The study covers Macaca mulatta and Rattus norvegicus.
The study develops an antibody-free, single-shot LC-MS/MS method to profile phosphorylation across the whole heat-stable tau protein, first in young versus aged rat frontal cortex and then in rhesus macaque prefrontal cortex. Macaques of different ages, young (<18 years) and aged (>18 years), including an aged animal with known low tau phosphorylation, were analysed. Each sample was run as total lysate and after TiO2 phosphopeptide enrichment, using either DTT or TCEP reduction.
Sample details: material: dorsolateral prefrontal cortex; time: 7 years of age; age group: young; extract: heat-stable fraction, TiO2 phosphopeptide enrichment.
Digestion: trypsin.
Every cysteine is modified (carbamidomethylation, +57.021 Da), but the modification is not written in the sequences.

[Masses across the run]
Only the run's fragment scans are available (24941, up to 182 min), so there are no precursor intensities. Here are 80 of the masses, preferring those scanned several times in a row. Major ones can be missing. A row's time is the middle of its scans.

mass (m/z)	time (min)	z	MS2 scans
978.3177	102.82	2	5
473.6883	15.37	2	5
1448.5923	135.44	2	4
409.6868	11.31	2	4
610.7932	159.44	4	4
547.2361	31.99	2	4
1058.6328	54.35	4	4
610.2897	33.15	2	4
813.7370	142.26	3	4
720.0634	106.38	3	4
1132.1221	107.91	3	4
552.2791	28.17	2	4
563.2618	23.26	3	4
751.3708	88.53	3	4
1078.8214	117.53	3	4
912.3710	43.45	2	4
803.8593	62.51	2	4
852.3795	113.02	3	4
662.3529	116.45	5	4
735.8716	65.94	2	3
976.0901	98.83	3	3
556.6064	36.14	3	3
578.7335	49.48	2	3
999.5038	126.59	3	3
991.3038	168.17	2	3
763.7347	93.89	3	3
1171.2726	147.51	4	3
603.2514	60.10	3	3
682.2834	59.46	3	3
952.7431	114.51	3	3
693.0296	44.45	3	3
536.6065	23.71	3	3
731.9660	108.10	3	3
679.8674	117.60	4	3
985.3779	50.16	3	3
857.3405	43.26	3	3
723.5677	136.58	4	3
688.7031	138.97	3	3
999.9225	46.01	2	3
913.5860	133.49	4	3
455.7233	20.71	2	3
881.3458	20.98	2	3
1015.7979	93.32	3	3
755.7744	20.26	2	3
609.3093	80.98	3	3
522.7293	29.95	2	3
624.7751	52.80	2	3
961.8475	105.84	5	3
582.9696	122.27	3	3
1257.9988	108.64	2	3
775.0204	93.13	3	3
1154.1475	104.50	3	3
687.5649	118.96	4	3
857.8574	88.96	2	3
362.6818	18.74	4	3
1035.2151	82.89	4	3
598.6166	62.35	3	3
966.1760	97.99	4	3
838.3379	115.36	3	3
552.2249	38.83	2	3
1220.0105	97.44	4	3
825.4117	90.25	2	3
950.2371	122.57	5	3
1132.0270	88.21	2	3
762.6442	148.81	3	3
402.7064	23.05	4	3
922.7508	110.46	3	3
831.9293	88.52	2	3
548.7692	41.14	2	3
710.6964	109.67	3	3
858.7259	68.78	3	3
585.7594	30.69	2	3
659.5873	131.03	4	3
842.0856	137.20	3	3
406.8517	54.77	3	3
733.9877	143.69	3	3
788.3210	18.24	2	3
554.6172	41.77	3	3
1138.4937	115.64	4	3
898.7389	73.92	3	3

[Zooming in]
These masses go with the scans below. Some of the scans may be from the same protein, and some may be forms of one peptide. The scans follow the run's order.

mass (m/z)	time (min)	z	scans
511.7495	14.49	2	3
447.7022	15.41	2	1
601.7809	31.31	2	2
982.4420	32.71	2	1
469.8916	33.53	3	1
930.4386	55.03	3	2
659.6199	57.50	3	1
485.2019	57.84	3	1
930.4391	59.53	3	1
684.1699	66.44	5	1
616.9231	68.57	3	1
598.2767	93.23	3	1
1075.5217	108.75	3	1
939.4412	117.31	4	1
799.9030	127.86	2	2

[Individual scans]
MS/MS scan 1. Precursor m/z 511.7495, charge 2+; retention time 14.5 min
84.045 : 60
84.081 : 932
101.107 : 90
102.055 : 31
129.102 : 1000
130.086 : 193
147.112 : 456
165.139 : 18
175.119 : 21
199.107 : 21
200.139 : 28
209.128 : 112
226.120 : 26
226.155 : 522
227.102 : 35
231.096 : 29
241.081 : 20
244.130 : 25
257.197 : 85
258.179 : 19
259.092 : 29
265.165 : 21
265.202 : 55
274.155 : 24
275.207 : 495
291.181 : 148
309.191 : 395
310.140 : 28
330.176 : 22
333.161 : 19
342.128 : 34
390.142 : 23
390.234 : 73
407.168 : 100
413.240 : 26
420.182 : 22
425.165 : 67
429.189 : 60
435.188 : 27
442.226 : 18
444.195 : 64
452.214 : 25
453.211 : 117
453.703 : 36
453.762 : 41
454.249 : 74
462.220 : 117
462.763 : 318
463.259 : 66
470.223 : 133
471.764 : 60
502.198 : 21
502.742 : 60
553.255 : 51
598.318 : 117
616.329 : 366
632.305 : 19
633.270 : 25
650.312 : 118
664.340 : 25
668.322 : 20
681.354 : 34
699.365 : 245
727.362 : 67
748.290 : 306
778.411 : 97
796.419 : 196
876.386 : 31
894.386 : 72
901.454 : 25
Interpreted peaks: imm(E-H2O) 84.05; imm(K-NH3) 84.08; a1 101.11; imm(E) 102.06; y1-H2O 129.10; y1-NH3 130.09; y1 147.11; int. PE-CO 199.11; b2-NH3 209.13; b2 226.16; int. PE 227.10; int. DK 244.13; y2-H2O 257.20; y2-NH3 258.18; y2 275.21; b3-H3PO4 309.19; int. PED 342.13; b3-NH3 390.14; y3 390.23; b3 407.17; precursor-H3PO4++ 462.76; int. PEDK 470.22; precursor-H2O++ 502.74; y5-H2O 598.32; y5 616.33; b6-H3PO4 650.31; y6-H3PO4 699.37; b6 748.29; b7-H3PO4 778.41; y7-H3PO4 796.42; b7 876.39; y7 894.39
Leading candidate: KPT[Phospho]PEDKK, probability 99%

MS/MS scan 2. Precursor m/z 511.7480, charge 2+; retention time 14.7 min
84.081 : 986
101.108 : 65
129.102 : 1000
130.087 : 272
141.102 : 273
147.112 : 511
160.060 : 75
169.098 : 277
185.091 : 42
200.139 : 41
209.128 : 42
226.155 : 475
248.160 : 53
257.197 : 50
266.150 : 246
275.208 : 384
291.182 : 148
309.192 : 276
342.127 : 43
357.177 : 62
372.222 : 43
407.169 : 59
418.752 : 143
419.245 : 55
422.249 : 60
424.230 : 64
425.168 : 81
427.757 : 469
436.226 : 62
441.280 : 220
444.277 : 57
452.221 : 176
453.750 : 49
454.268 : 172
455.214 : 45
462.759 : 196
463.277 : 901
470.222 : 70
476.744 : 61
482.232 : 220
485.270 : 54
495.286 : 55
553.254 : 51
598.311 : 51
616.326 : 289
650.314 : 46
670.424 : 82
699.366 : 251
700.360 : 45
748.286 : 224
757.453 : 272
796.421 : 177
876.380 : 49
Same precursor as scan 1 and at about the same time. Shared peaks include scan 1's b2, b3, b6, b7, y1, y2 and y5.
Interpreted peaks: imm(K-NH3) 84.08; a1 101.11; y1-H2O 129.10; y1-NH3 130.09; y1 147.11; b2-NH3 209.13; b2 226.16; y2-H2O 257.20; y2 275.21; b3-H3PO4 309.19; int. PED 342.13; y3-H2O 372.22; b3 407.17; precursor-H3PO4++ 462.76; int. PEDK 470.22; y5-H2O 598.31; y5 616.33; b6-H3PO4 650.31; y6-H3PO4 699.37; b6 748.29; y7-H3PO4 796.42; b7 876.38
Leading candidate: KPT[Phospho]PEDKK, probability 95%

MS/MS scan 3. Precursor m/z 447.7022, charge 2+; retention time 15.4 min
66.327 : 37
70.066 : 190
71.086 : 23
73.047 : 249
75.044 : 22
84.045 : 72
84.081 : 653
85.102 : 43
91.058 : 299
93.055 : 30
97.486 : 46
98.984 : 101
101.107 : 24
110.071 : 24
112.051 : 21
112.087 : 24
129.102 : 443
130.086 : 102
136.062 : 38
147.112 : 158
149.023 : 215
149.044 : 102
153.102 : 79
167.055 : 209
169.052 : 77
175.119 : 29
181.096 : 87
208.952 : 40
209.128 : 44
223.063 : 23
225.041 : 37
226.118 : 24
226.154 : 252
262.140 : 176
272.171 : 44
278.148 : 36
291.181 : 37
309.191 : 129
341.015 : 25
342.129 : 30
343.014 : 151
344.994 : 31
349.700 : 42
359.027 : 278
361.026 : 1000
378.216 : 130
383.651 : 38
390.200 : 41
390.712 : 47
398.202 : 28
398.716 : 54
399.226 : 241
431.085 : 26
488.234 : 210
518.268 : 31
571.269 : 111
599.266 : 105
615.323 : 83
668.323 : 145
Compared with scan 2, the neutral mass is about 128.09 Da lighter. The peaks in common include scan 2's b2 and y1. Moved by the same mass: scan 2's y5 to 488.23 (y4 here).
Interpreted peaks: imm(P) 70.07; imm(E-H2O) 84.05; imm(K-NH3) 84.08; a1 101.11; y1-H2O 129.10; y1-NH3 130.09; y1 147.11; b2-NH3 209.13; b2 226.15; y2 262.14; b3-H3PO4 309.19; int. PED 342.13; y6++ 383.65; precursor-H3PO4++ 398.72; y4 488.23; y5-H3PO4 571.27; y6-H3PO4 668.32
Leading candidate: KPT[Phospho]PEDK, probability 99%

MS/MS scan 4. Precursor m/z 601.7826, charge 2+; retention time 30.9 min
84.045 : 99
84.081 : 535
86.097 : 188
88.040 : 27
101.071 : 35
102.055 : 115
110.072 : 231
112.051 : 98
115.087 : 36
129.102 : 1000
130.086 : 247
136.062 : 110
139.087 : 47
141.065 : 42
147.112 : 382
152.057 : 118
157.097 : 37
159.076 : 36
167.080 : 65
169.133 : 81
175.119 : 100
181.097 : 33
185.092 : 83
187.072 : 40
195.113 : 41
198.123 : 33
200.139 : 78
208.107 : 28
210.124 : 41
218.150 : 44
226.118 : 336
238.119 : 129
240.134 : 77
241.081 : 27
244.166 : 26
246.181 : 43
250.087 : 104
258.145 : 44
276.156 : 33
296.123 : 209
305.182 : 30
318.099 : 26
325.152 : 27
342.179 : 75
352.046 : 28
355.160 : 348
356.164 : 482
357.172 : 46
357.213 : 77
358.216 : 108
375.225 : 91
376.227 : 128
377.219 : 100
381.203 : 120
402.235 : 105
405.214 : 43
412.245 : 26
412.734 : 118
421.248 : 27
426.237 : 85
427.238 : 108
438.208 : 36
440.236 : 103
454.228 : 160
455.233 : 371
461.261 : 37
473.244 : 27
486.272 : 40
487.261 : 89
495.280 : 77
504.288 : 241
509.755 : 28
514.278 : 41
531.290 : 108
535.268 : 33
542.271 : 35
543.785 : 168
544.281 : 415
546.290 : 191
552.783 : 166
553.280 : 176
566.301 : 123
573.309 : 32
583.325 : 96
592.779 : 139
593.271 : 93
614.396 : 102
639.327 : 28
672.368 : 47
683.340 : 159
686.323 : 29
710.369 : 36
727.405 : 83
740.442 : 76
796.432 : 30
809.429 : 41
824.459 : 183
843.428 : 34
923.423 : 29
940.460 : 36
Interpreted peaks: imm(Q-NH3) 84.05; imm(K-NH3) 84.08; imm(L/I) 86.10; a1 101.07; imm(H) 110.07; y1-H2O 129.10; y1-NH3 130.09; y1 147.11; a2 198.12; y2-H2O 200.14; b2-H2O 208.11; y2 218.15; b2 226.12; y3 305.18; y7++ 342.18; y4 402.24; y9-H3PO4++ 440.24; y6 546.29; precursor-H2O++ 592.78; precursor-NH3++ 593.27; y7 683.34; y8 796.43
Leading candidate: QPT[Phospho]LHGSPSAK, probability 99%

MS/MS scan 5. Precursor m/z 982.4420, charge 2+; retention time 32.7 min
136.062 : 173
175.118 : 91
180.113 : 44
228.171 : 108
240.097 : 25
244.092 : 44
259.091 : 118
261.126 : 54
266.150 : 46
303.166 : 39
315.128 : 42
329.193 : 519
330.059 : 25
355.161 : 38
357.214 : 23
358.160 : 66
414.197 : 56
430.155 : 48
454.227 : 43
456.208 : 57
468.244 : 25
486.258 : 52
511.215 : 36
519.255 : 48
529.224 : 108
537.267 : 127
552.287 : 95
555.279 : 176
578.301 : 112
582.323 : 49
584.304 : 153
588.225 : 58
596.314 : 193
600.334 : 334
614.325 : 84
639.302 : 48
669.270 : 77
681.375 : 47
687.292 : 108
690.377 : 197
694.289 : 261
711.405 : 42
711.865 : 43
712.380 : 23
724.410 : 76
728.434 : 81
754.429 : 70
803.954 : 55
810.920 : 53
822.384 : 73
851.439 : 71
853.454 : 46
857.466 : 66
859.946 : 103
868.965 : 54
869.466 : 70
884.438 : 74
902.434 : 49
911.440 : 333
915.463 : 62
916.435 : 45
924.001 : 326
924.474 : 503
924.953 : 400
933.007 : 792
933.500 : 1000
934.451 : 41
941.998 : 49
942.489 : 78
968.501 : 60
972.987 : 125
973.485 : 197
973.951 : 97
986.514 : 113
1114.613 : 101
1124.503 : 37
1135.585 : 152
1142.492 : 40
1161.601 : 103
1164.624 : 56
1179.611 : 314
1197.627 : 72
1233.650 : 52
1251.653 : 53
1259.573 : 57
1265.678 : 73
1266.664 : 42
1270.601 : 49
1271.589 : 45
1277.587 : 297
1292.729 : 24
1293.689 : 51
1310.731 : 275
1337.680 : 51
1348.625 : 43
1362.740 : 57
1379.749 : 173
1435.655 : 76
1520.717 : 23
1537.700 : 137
Interpreted peaks: y1 175.12; int. GEQ 315.13; y3 329.19; b4 414.20; int. GEQD 430.16; int. PTQE 456.21; b5-H2O 511.22; b5 529.22; int. PTQEK 584.30; y6-H3PO4 596.31; y11++ 639.30; b7 687.29; y6 694.29; y7-H3PO4 724.41; y7 822.38; y8-H3PO4 853.45; b11 1142.49; y11-H3PO4 1179.61; y11-H2O 1259.57; y11 1277.59; y13-H3PO4 1337.68; y12 1348.63; y13 1435.66; b15-H3PO4 1537.70
Leading candidate: VGEQDSAPTQEKPTS[Phospho]PGR, probability 95%

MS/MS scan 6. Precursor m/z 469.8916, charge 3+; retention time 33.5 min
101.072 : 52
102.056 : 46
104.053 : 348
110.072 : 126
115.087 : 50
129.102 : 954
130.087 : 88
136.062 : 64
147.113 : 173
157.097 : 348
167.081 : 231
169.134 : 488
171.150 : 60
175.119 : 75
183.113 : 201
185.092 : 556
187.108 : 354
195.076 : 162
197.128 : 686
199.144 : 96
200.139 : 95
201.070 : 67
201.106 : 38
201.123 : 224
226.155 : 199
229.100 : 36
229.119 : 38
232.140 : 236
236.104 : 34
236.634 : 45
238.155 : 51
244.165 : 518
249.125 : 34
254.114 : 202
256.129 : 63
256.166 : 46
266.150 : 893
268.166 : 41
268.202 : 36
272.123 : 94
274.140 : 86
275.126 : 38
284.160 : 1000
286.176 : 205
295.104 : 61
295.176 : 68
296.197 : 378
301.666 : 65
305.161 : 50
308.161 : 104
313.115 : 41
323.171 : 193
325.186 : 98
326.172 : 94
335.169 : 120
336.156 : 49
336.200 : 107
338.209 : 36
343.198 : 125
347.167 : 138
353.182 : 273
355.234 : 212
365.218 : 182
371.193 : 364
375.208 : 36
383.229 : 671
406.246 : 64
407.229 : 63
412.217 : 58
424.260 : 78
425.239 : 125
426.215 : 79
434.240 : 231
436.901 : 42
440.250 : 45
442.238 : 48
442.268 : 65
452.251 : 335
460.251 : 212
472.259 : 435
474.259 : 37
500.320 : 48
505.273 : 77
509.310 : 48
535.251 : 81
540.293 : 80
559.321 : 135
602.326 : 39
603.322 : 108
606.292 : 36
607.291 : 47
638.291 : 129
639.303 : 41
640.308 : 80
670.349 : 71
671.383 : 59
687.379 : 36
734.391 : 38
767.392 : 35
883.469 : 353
Interpreted peaks: imm(M) 104.05; y1-H2O 129.10; y1-NH3 130.09; y1 147.11; b2-H3PO4 201.07; y2-H2O 226.16; y4++ 236.63; y2 244.17; y6++ 336.20; y3 375.21; b4-H3PO4 426.22; precursor-H3PO4+++ 436.90; y8++ 442.24; y4 472.26; b6-H3PO4 638.29; y6 671.38; y8 883.47
Leading candidate: MS[Phospho]PKPDAKPMPK via the M+1 peak, probability 99%

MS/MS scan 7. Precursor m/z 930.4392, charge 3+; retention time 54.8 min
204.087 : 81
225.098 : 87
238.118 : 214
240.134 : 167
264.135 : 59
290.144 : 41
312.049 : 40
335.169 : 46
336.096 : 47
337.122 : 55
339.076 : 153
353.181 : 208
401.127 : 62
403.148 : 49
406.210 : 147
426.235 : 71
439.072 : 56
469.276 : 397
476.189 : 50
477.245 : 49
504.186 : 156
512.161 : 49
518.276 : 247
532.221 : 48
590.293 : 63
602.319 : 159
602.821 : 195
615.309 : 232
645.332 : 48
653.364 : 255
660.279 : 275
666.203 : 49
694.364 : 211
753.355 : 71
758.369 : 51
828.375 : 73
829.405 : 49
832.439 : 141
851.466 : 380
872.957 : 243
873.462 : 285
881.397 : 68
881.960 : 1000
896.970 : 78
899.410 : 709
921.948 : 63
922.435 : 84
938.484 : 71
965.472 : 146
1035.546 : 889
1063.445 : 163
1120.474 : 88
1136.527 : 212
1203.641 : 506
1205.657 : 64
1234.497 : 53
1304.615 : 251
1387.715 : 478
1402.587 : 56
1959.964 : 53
Interpreted peaks: int. PAA 240.13; int. PAS[Phospho] 336.10; int. PAPS 353.18; b4 403.15; y8++ 426.24; y4 469.28; int. PAS[Phospho]PA 504.19; y10++ 518.28; y12++ 602.32; y12++ iso1 602.82; y6 653.36; b6 660.28; y14++ 694.36; b8 828.38; y8 851.47; b9-H2O 881.40; y19-H3PO4++ 896.97; b9 899.41; y9 938.48; y10 1035.55; b12-H3PO4 1136.53; y12 1203.64; b12 1234.50; b14-H3PO4 1304.62; y14 1387.72; b14 1402.59
Leading candidate: ASDEKEPAAPAS[Phospho]PAPSPAPSPTPSPPQK, probability 90%

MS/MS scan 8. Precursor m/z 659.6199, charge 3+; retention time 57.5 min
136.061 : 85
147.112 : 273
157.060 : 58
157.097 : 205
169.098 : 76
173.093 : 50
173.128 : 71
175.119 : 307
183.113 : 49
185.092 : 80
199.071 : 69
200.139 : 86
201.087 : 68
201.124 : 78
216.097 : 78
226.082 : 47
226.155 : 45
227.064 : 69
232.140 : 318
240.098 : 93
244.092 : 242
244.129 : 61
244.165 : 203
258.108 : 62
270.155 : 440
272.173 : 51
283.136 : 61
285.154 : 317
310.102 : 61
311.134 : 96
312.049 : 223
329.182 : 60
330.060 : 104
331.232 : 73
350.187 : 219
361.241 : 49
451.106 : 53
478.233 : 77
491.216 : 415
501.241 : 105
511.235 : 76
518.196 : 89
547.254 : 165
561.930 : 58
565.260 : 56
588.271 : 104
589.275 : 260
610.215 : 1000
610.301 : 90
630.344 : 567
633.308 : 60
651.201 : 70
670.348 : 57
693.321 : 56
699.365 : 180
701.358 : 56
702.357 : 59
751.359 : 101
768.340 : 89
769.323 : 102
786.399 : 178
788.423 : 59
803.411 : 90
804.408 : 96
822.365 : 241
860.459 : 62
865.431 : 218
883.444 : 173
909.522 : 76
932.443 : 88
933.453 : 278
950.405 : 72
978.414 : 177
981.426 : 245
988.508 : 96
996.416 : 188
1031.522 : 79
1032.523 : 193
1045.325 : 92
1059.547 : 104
Interpreted peaks: y1 147.11; y2-H2O 200.14; y2-NH3 201.12; b2 244.13; b5++ 283.14; y3 331.23; y7-H3PO4++ 350.19; b4 478.23; y9++ 491.22; b10++ 547.25; b5 565.26; y6 630.34; int. PSS[Phospho]PSD 651.20; b6 693.32; y7-H3PO4 699.37; y8-H3PO4 786.40; b7 822.37; y9-H3PO4 883.44; b9-H2O 978.41; y9 981.43; b9 996.42
Leading candidate: KDSFSQESSPSS[Phospho]PSDLAK, probability 98%

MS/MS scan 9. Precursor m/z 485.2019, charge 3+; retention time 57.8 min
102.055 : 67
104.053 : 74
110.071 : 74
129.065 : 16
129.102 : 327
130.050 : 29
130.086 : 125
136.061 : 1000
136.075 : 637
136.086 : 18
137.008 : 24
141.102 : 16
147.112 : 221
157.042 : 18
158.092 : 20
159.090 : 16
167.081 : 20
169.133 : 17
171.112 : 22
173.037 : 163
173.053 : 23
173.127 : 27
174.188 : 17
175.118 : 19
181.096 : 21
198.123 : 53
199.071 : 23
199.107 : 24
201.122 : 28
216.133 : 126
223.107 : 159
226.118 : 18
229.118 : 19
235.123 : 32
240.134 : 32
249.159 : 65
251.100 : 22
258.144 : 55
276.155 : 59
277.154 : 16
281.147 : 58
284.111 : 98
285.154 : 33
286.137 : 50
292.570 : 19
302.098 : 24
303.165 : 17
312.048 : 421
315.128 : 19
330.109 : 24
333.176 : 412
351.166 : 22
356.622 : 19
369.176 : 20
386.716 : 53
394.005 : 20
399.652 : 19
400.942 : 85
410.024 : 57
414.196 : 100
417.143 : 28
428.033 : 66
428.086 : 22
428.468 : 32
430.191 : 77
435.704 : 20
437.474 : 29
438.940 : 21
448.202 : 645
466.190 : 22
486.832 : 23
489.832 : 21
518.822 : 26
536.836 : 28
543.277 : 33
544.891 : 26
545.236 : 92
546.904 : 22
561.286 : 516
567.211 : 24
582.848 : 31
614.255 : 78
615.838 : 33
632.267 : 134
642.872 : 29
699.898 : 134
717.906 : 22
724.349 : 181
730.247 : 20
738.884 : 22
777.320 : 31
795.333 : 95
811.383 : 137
Interpreted peaks: imm(E) 102.06; imm(M) 104.05; y1-H2O 129.10; y1-NH3 130.09; imm(Y) 136.08; y1 147.11; b2-H2O 198.12; b2-NH3 199.11; int. ID-CO 201.12; b2 216.13; int. SY-CO 223.11; int. ID 229.12; int. YI-CO 249.16; int. SY 251.10; y2-H2O 258.14; y2 276.16; int. YI 277.15; y5++ 281.15; b3-H3PO4 285.15; int. IDG 286.14; int. DGE 302.10; y3 333.18; b6-H2O++ 356.62; b4-H3PO4 414.20; int. S[Phospho]EM 428.09; y4-H2O 430.19; y4 448.20; y5-H2O 543.28; b5-H3PO4 545.24; y5 561.29; b6-H3PO4 632.27; y6 724.35; b6 730.25; b7-H3PO4 795.33; y7 811.38
Leading candidate: SKS[Phospho]EMSYIDGEK, probability 85% or S[Phospho]KSEMSYIDGEK, probability 10%

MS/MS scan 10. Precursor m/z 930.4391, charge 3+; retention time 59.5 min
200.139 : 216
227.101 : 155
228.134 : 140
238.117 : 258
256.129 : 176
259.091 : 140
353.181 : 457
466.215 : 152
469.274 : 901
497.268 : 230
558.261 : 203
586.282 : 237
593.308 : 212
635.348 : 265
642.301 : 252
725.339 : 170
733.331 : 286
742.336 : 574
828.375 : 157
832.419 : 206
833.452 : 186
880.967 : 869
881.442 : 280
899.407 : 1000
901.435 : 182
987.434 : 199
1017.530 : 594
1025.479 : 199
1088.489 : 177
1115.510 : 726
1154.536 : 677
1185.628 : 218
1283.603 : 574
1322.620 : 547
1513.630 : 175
Same precursor as scan 7, but 5 min later. A modification may sit on another residue here, which would move the fragments between the two sites. The peaks in common include that scan's b8, b9 and y4.
Interpreted peaks: int. EP 227.10; int. PAS-H2O 238.12; int. PAS 256.13; int. PASP 353.18; y8++ 466.22; y4 469.27; y10++ 558.26; y12-H3PO4++ 593.31; y6-H3PO4 635.35; y12++ 642.30; y14-H2O++ 725.34; y6 733.33; b8 828.38; y8-H3PO4 833.45; b9 899.41; y10-H3PO4 1017.53; y10 1115.51; b12 1154.54; y12-H3PO4 1185.63; y12 1283.60; b14 1322.62
Leading candidate: ASDEKEPAAPASPAPSPAPSPTPS[Phospho]PPQK, probability 90%

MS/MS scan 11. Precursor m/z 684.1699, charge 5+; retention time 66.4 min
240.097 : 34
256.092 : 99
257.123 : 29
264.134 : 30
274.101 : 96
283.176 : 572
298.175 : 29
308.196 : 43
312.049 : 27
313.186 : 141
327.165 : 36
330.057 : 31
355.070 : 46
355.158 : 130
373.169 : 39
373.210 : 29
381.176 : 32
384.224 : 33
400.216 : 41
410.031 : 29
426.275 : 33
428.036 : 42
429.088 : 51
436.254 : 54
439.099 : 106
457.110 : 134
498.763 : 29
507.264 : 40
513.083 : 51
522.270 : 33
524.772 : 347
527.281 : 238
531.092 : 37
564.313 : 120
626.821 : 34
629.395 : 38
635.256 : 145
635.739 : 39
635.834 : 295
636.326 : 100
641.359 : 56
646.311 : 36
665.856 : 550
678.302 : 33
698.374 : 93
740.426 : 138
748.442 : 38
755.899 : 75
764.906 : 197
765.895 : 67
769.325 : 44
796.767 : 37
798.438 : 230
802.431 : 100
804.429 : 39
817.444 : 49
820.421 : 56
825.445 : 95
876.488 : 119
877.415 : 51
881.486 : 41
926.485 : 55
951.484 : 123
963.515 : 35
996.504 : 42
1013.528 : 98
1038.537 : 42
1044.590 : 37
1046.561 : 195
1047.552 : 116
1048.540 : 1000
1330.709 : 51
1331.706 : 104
Interpreted peaks: b3-H2O 256.09; int. QQ 257.12; b3 274.10; int. PGK 283.18; int. PSL 298.18; int. PPI 308.20; int. KPS 313.19; int. QPT 327.17; b4-H2O 355.16; b4 373.17; y3 373.21; int. PGPE 381.18; int. TPGK 384.22; int. SPSK 400.22; int. PPIQ 436.25; b10++ 507.26; y10++ 524.77; y5 527.28; int. PPIQQ 564.31; y13++ 665.86; y15-H2O++ 755.90; y15++ 764.91; b8 798.44; y16-NH3++ 820.42; b9 926.49; y9 951.48; b10-NH3 996.50; b10 1013.53; y20++ 1046.56; y10 1048.54; y13 1330.71
Leading candidate: GESVKPSLQSPSKPPIQQPTPGKPPAQQPGPEK, probability 90%

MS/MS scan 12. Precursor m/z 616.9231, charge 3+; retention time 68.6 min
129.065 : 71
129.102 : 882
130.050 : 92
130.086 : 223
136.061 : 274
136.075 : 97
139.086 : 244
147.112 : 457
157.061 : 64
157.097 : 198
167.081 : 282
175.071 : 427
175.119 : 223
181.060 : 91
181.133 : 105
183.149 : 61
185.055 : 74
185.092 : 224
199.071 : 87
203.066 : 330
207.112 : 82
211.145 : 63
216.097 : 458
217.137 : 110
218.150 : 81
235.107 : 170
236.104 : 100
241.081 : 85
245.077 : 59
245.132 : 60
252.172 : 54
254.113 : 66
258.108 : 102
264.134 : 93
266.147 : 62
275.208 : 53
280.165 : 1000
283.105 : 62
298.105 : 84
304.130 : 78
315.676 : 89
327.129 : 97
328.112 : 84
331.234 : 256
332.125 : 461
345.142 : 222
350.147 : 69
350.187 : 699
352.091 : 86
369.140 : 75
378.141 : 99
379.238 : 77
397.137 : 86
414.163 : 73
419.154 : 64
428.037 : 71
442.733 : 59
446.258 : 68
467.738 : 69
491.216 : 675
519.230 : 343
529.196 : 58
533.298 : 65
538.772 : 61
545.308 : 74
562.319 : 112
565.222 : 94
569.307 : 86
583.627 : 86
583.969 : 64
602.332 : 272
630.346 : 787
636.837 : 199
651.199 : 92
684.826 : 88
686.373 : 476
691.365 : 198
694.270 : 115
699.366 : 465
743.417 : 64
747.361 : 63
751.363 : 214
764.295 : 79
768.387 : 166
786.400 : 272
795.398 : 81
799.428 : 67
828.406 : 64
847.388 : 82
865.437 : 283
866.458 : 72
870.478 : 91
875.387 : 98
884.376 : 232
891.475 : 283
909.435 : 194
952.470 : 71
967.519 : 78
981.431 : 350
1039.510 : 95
Compared with scan 8, the neutral mass is about 128.09 Da lighter. Recurring here: scan 8's y1, y3, y6, y9 and y9++. Moved by the same mass: scan 8's b6 to 565.22 (b5 here), b7 to 694.27 (b6 here).
Interpreted peaks: y1-H2O 129.10; y1-NH3 130.09; y1 147.11; a2 175.07; b2-H2O 185.06; b2 203.07; y2 218.15; y6++ 315.68; int. SQE-H2O 327.13; y3 331.23; b3-H2O 332.13; int. SQE 345.14; y7-H3PO4++ 350.19; int. PSS[Phospho] 352.09; b4-H2O 419.15; y4 446.26; y9++ 491.22; y5 533.30; b5 565.22; y6 630.35; int. PSS[Phospho]PSD 651.20; b6 694.27; y7-H3PO4 699.37; y8-H3PO4 786.40; y8 884.38; y9 981.43
Leading candidate: DSFSQESSPSS[Phospho]PSDLAK, probability 98%

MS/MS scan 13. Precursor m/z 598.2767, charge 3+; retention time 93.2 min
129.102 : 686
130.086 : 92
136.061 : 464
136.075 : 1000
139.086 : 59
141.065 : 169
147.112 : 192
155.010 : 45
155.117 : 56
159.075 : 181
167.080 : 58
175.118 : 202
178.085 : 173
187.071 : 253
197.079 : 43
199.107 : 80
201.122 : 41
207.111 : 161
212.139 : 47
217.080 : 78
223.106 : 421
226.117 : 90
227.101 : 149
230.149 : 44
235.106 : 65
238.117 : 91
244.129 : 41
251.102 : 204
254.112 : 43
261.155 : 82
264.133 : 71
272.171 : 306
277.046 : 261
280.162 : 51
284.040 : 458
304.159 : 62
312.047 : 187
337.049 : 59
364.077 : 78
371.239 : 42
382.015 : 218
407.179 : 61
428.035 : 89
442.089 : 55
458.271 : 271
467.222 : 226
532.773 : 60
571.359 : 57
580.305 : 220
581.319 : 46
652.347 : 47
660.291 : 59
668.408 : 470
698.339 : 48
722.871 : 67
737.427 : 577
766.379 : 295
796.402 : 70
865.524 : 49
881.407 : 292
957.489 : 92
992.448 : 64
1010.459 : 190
Interpreted peaks: imm(Y) 136.08; y1 175.12; a2 223.11; b2 251.10; y2 272.17; y3 371.24; y4 458.27; y9++ 532.77; y5 571.36; y6 668.41; y13-H3PO4++ 722.87; y7-H3PO4 737.43; y14-H3PO4++ 766.38; y8-H3PO4 865.52
Leading candidate: YSFSEDTKS[Phospho]PLSVPR, probability 99%

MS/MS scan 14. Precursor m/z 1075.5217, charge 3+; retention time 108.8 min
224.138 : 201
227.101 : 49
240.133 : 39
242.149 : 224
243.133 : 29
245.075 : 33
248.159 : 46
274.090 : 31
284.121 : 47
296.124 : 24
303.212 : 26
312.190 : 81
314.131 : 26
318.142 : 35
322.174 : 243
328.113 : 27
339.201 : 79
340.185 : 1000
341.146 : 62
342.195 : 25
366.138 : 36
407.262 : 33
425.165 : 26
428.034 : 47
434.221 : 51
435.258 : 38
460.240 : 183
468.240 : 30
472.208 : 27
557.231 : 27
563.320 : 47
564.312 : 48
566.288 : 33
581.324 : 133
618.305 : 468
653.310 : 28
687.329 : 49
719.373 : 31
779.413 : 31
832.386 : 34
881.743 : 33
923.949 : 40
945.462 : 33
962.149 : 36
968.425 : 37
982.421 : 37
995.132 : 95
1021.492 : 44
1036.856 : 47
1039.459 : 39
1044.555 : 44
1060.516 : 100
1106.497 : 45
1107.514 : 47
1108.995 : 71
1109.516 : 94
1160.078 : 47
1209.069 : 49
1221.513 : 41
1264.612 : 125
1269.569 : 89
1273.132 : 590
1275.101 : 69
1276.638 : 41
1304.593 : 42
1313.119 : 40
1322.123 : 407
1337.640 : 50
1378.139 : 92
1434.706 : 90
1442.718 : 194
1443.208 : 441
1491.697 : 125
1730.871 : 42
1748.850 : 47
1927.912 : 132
Interpreted peaks: b2-H2O 224.14; int. EP 227.10; b2 242.15; int. LE 243.13; int. PES-H2O 296.12; int. PES 314.13; b3-NH3 322.17; b3 339.20; int. PLE 340.19; y4 434.22; b4-NH3 435.26; b5-H2O 563.32; b5 581.32; y6 618.31; int. PLEPES 653.31; y7-H3PO4 687.33; y18-H3PO4++ 923.95; y21++ 1109.00; y23-H3PO4++ 1160.08; y23++ 1209.07; y12-H3PO4 1269.57; y25-H3PO4++ 1273.13; y25-H2O++ 1313.12; y25++ 1322.12; y26-H3PO4++ 1337.64; y26-NH3++ 1378.14; y28-H3PO4++ 1442.72; y28-H3PO4++ iso1 1443.21; y28++ 1491.70
Leading candidate: QLPLEPESLSGQVGPRPAPVQEES[Phospho]PSSEAK via the M+1 peak, probability 90%

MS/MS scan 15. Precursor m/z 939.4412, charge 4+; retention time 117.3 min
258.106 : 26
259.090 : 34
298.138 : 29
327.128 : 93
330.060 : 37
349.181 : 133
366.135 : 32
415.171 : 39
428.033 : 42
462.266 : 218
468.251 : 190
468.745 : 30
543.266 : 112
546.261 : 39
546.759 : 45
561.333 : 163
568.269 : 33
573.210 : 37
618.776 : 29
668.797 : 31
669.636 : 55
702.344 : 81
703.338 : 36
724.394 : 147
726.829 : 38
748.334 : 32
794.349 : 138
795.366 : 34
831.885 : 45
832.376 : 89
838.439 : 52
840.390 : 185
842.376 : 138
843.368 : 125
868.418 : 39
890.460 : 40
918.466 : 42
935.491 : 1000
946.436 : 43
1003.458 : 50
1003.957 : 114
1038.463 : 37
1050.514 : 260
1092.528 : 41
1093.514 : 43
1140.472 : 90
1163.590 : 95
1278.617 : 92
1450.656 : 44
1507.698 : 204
Interpreted peaks: none
Leading candidate: not identified

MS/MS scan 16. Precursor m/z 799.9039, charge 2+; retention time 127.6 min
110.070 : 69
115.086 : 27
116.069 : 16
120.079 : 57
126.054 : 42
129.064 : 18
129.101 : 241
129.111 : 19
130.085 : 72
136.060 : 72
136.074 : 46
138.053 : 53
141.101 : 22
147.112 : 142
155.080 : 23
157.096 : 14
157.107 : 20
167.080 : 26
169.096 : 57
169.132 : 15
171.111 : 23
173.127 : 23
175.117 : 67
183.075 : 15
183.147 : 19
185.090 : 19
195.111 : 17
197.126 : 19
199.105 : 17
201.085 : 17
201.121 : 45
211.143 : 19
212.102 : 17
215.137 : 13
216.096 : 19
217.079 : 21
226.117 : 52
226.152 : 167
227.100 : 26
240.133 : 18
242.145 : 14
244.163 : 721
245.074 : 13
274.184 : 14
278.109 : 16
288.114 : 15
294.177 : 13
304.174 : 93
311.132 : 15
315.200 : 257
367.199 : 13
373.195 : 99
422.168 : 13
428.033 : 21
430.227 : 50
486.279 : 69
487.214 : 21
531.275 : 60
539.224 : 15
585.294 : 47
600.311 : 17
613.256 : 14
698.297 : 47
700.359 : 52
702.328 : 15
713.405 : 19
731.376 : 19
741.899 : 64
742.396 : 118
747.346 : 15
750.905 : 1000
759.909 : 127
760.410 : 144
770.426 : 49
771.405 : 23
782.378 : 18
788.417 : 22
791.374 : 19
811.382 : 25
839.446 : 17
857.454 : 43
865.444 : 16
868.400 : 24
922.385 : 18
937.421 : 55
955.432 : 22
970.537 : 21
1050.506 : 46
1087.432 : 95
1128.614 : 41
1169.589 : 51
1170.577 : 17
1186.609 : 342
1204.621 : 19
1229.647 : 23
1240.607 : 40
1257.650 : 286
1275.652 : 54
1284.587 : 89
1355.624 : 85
Interpreted peaks: imm(F) 120.08; y1-H2O 129.10; a1 129.11; y1-NH3 130.09; int. AP-CO 141.10; y1 147.11; int. AP 169.10; int. LG 171.11; int. SI-CO 173.13; int. IT-H2O 197.13; int. SI 201.12; int. IT 215.14; int. TD 217.08; y2-H2O 226.15; y2 244.16; b2 304.17; y3 315.20; b3-H3PO4 373.20; y4 430.23; b4-H3PO4 486.28; y5 531.28; b5 698.30; b6-H3PO4 713.41; precursor-H3PO4++ 750.91; b7-H3PO4 770.43; precursor-NH3++ 791.37; b6 811.38; b8-H3PO4 857.45; b7 868.40; b8-H2O 937.42; b8 955.43; b9-H3PO4 970.54; b9-H2O 1050.51; y11 1128.61; b11-H3PO4 1186.61; b12-H3PO4 1257.65; b11 1284.59; b12 1355.62
Leading candidate: RFS[Phospho]LNLGSITDAPK, probability 99%

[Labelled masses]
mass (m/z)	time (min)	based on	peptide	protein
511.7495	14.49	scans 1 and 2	KPT[Phospho]PEDKK	PCLO
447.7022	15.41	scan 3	KPT[Phospho]PEDK	PCLO
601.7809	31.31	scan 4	QPT[Phospho]LHGSPSAK	PCLO
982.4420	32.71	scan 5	VGEQDSAPTQEKPTS[Phospho]PGR	Sorbin and SH3 domain containing 1 (G7N2L9)
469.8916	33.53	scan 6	MS[Phospho]PKPDAKPMPK via the M+1 peak	PCLO
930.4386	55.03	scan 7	ASDEKEPAAPAS[Phospho]PAPSPAPSPTPSPPQK	MAP7D1
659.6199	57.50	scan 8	KDSFSQESSPSS[Phospho]PSDLAK	PCLO
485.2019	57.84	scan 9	SKS[Phospho]EMSYIDGEK (site uncertain)	Sorbin and SH3 domain containing 1 (G7N2L9)
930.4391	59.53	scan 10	ASDEKEPAAPASPAPSPAPSPTPS[Phospho]PPQK	MAP7D1
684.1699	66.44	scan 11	GESVKPSLQSPSKPPIQQPTPGKPPAQQPGPEK	PCLO
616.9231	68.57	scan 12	DSFSQESSPSS[Phospho]PSDLAK	PCLO
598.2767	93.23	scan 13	YSFSEDTKS[Phospho]PLSVPR	Sorbin and SH3 domain containing 1 (G7N2L9)
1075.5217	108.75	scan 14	QLPLEPESLSGQVGPRPAPVQEES[Phospho]PSSEAK via the M+1 peak	MAP7D1
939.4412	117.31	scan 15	unknown	-
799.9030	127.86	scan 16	RFS[Phospho]LNLGSITDAPK	PCLO

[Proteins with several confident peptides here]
- Scans 1, 2, 3, 4, 6, 8, 11, 12 and 16: 8 peptides of Protein piccolo (PCLO, F7HKA9). These scans cover residues 291-323, 688-698, 840-851, 882-895, 1218-1225 and 1372-1389 of its 5181 residues.
- Scans 5, 9 and 13: 3 peptides of Sorbin and SH3 domain containing 1 (EGK_19921, G7N2L9). These scans cover residues 336-353 and 464-490 of its 1292 residues.
- Scans 7, 10 and 14: 2 peptides of MAP7 domain containing 1 (MAP7D1, A0A5F7Z8M9). These scans cover residues 63-92 and 533-560 of its 841 residues.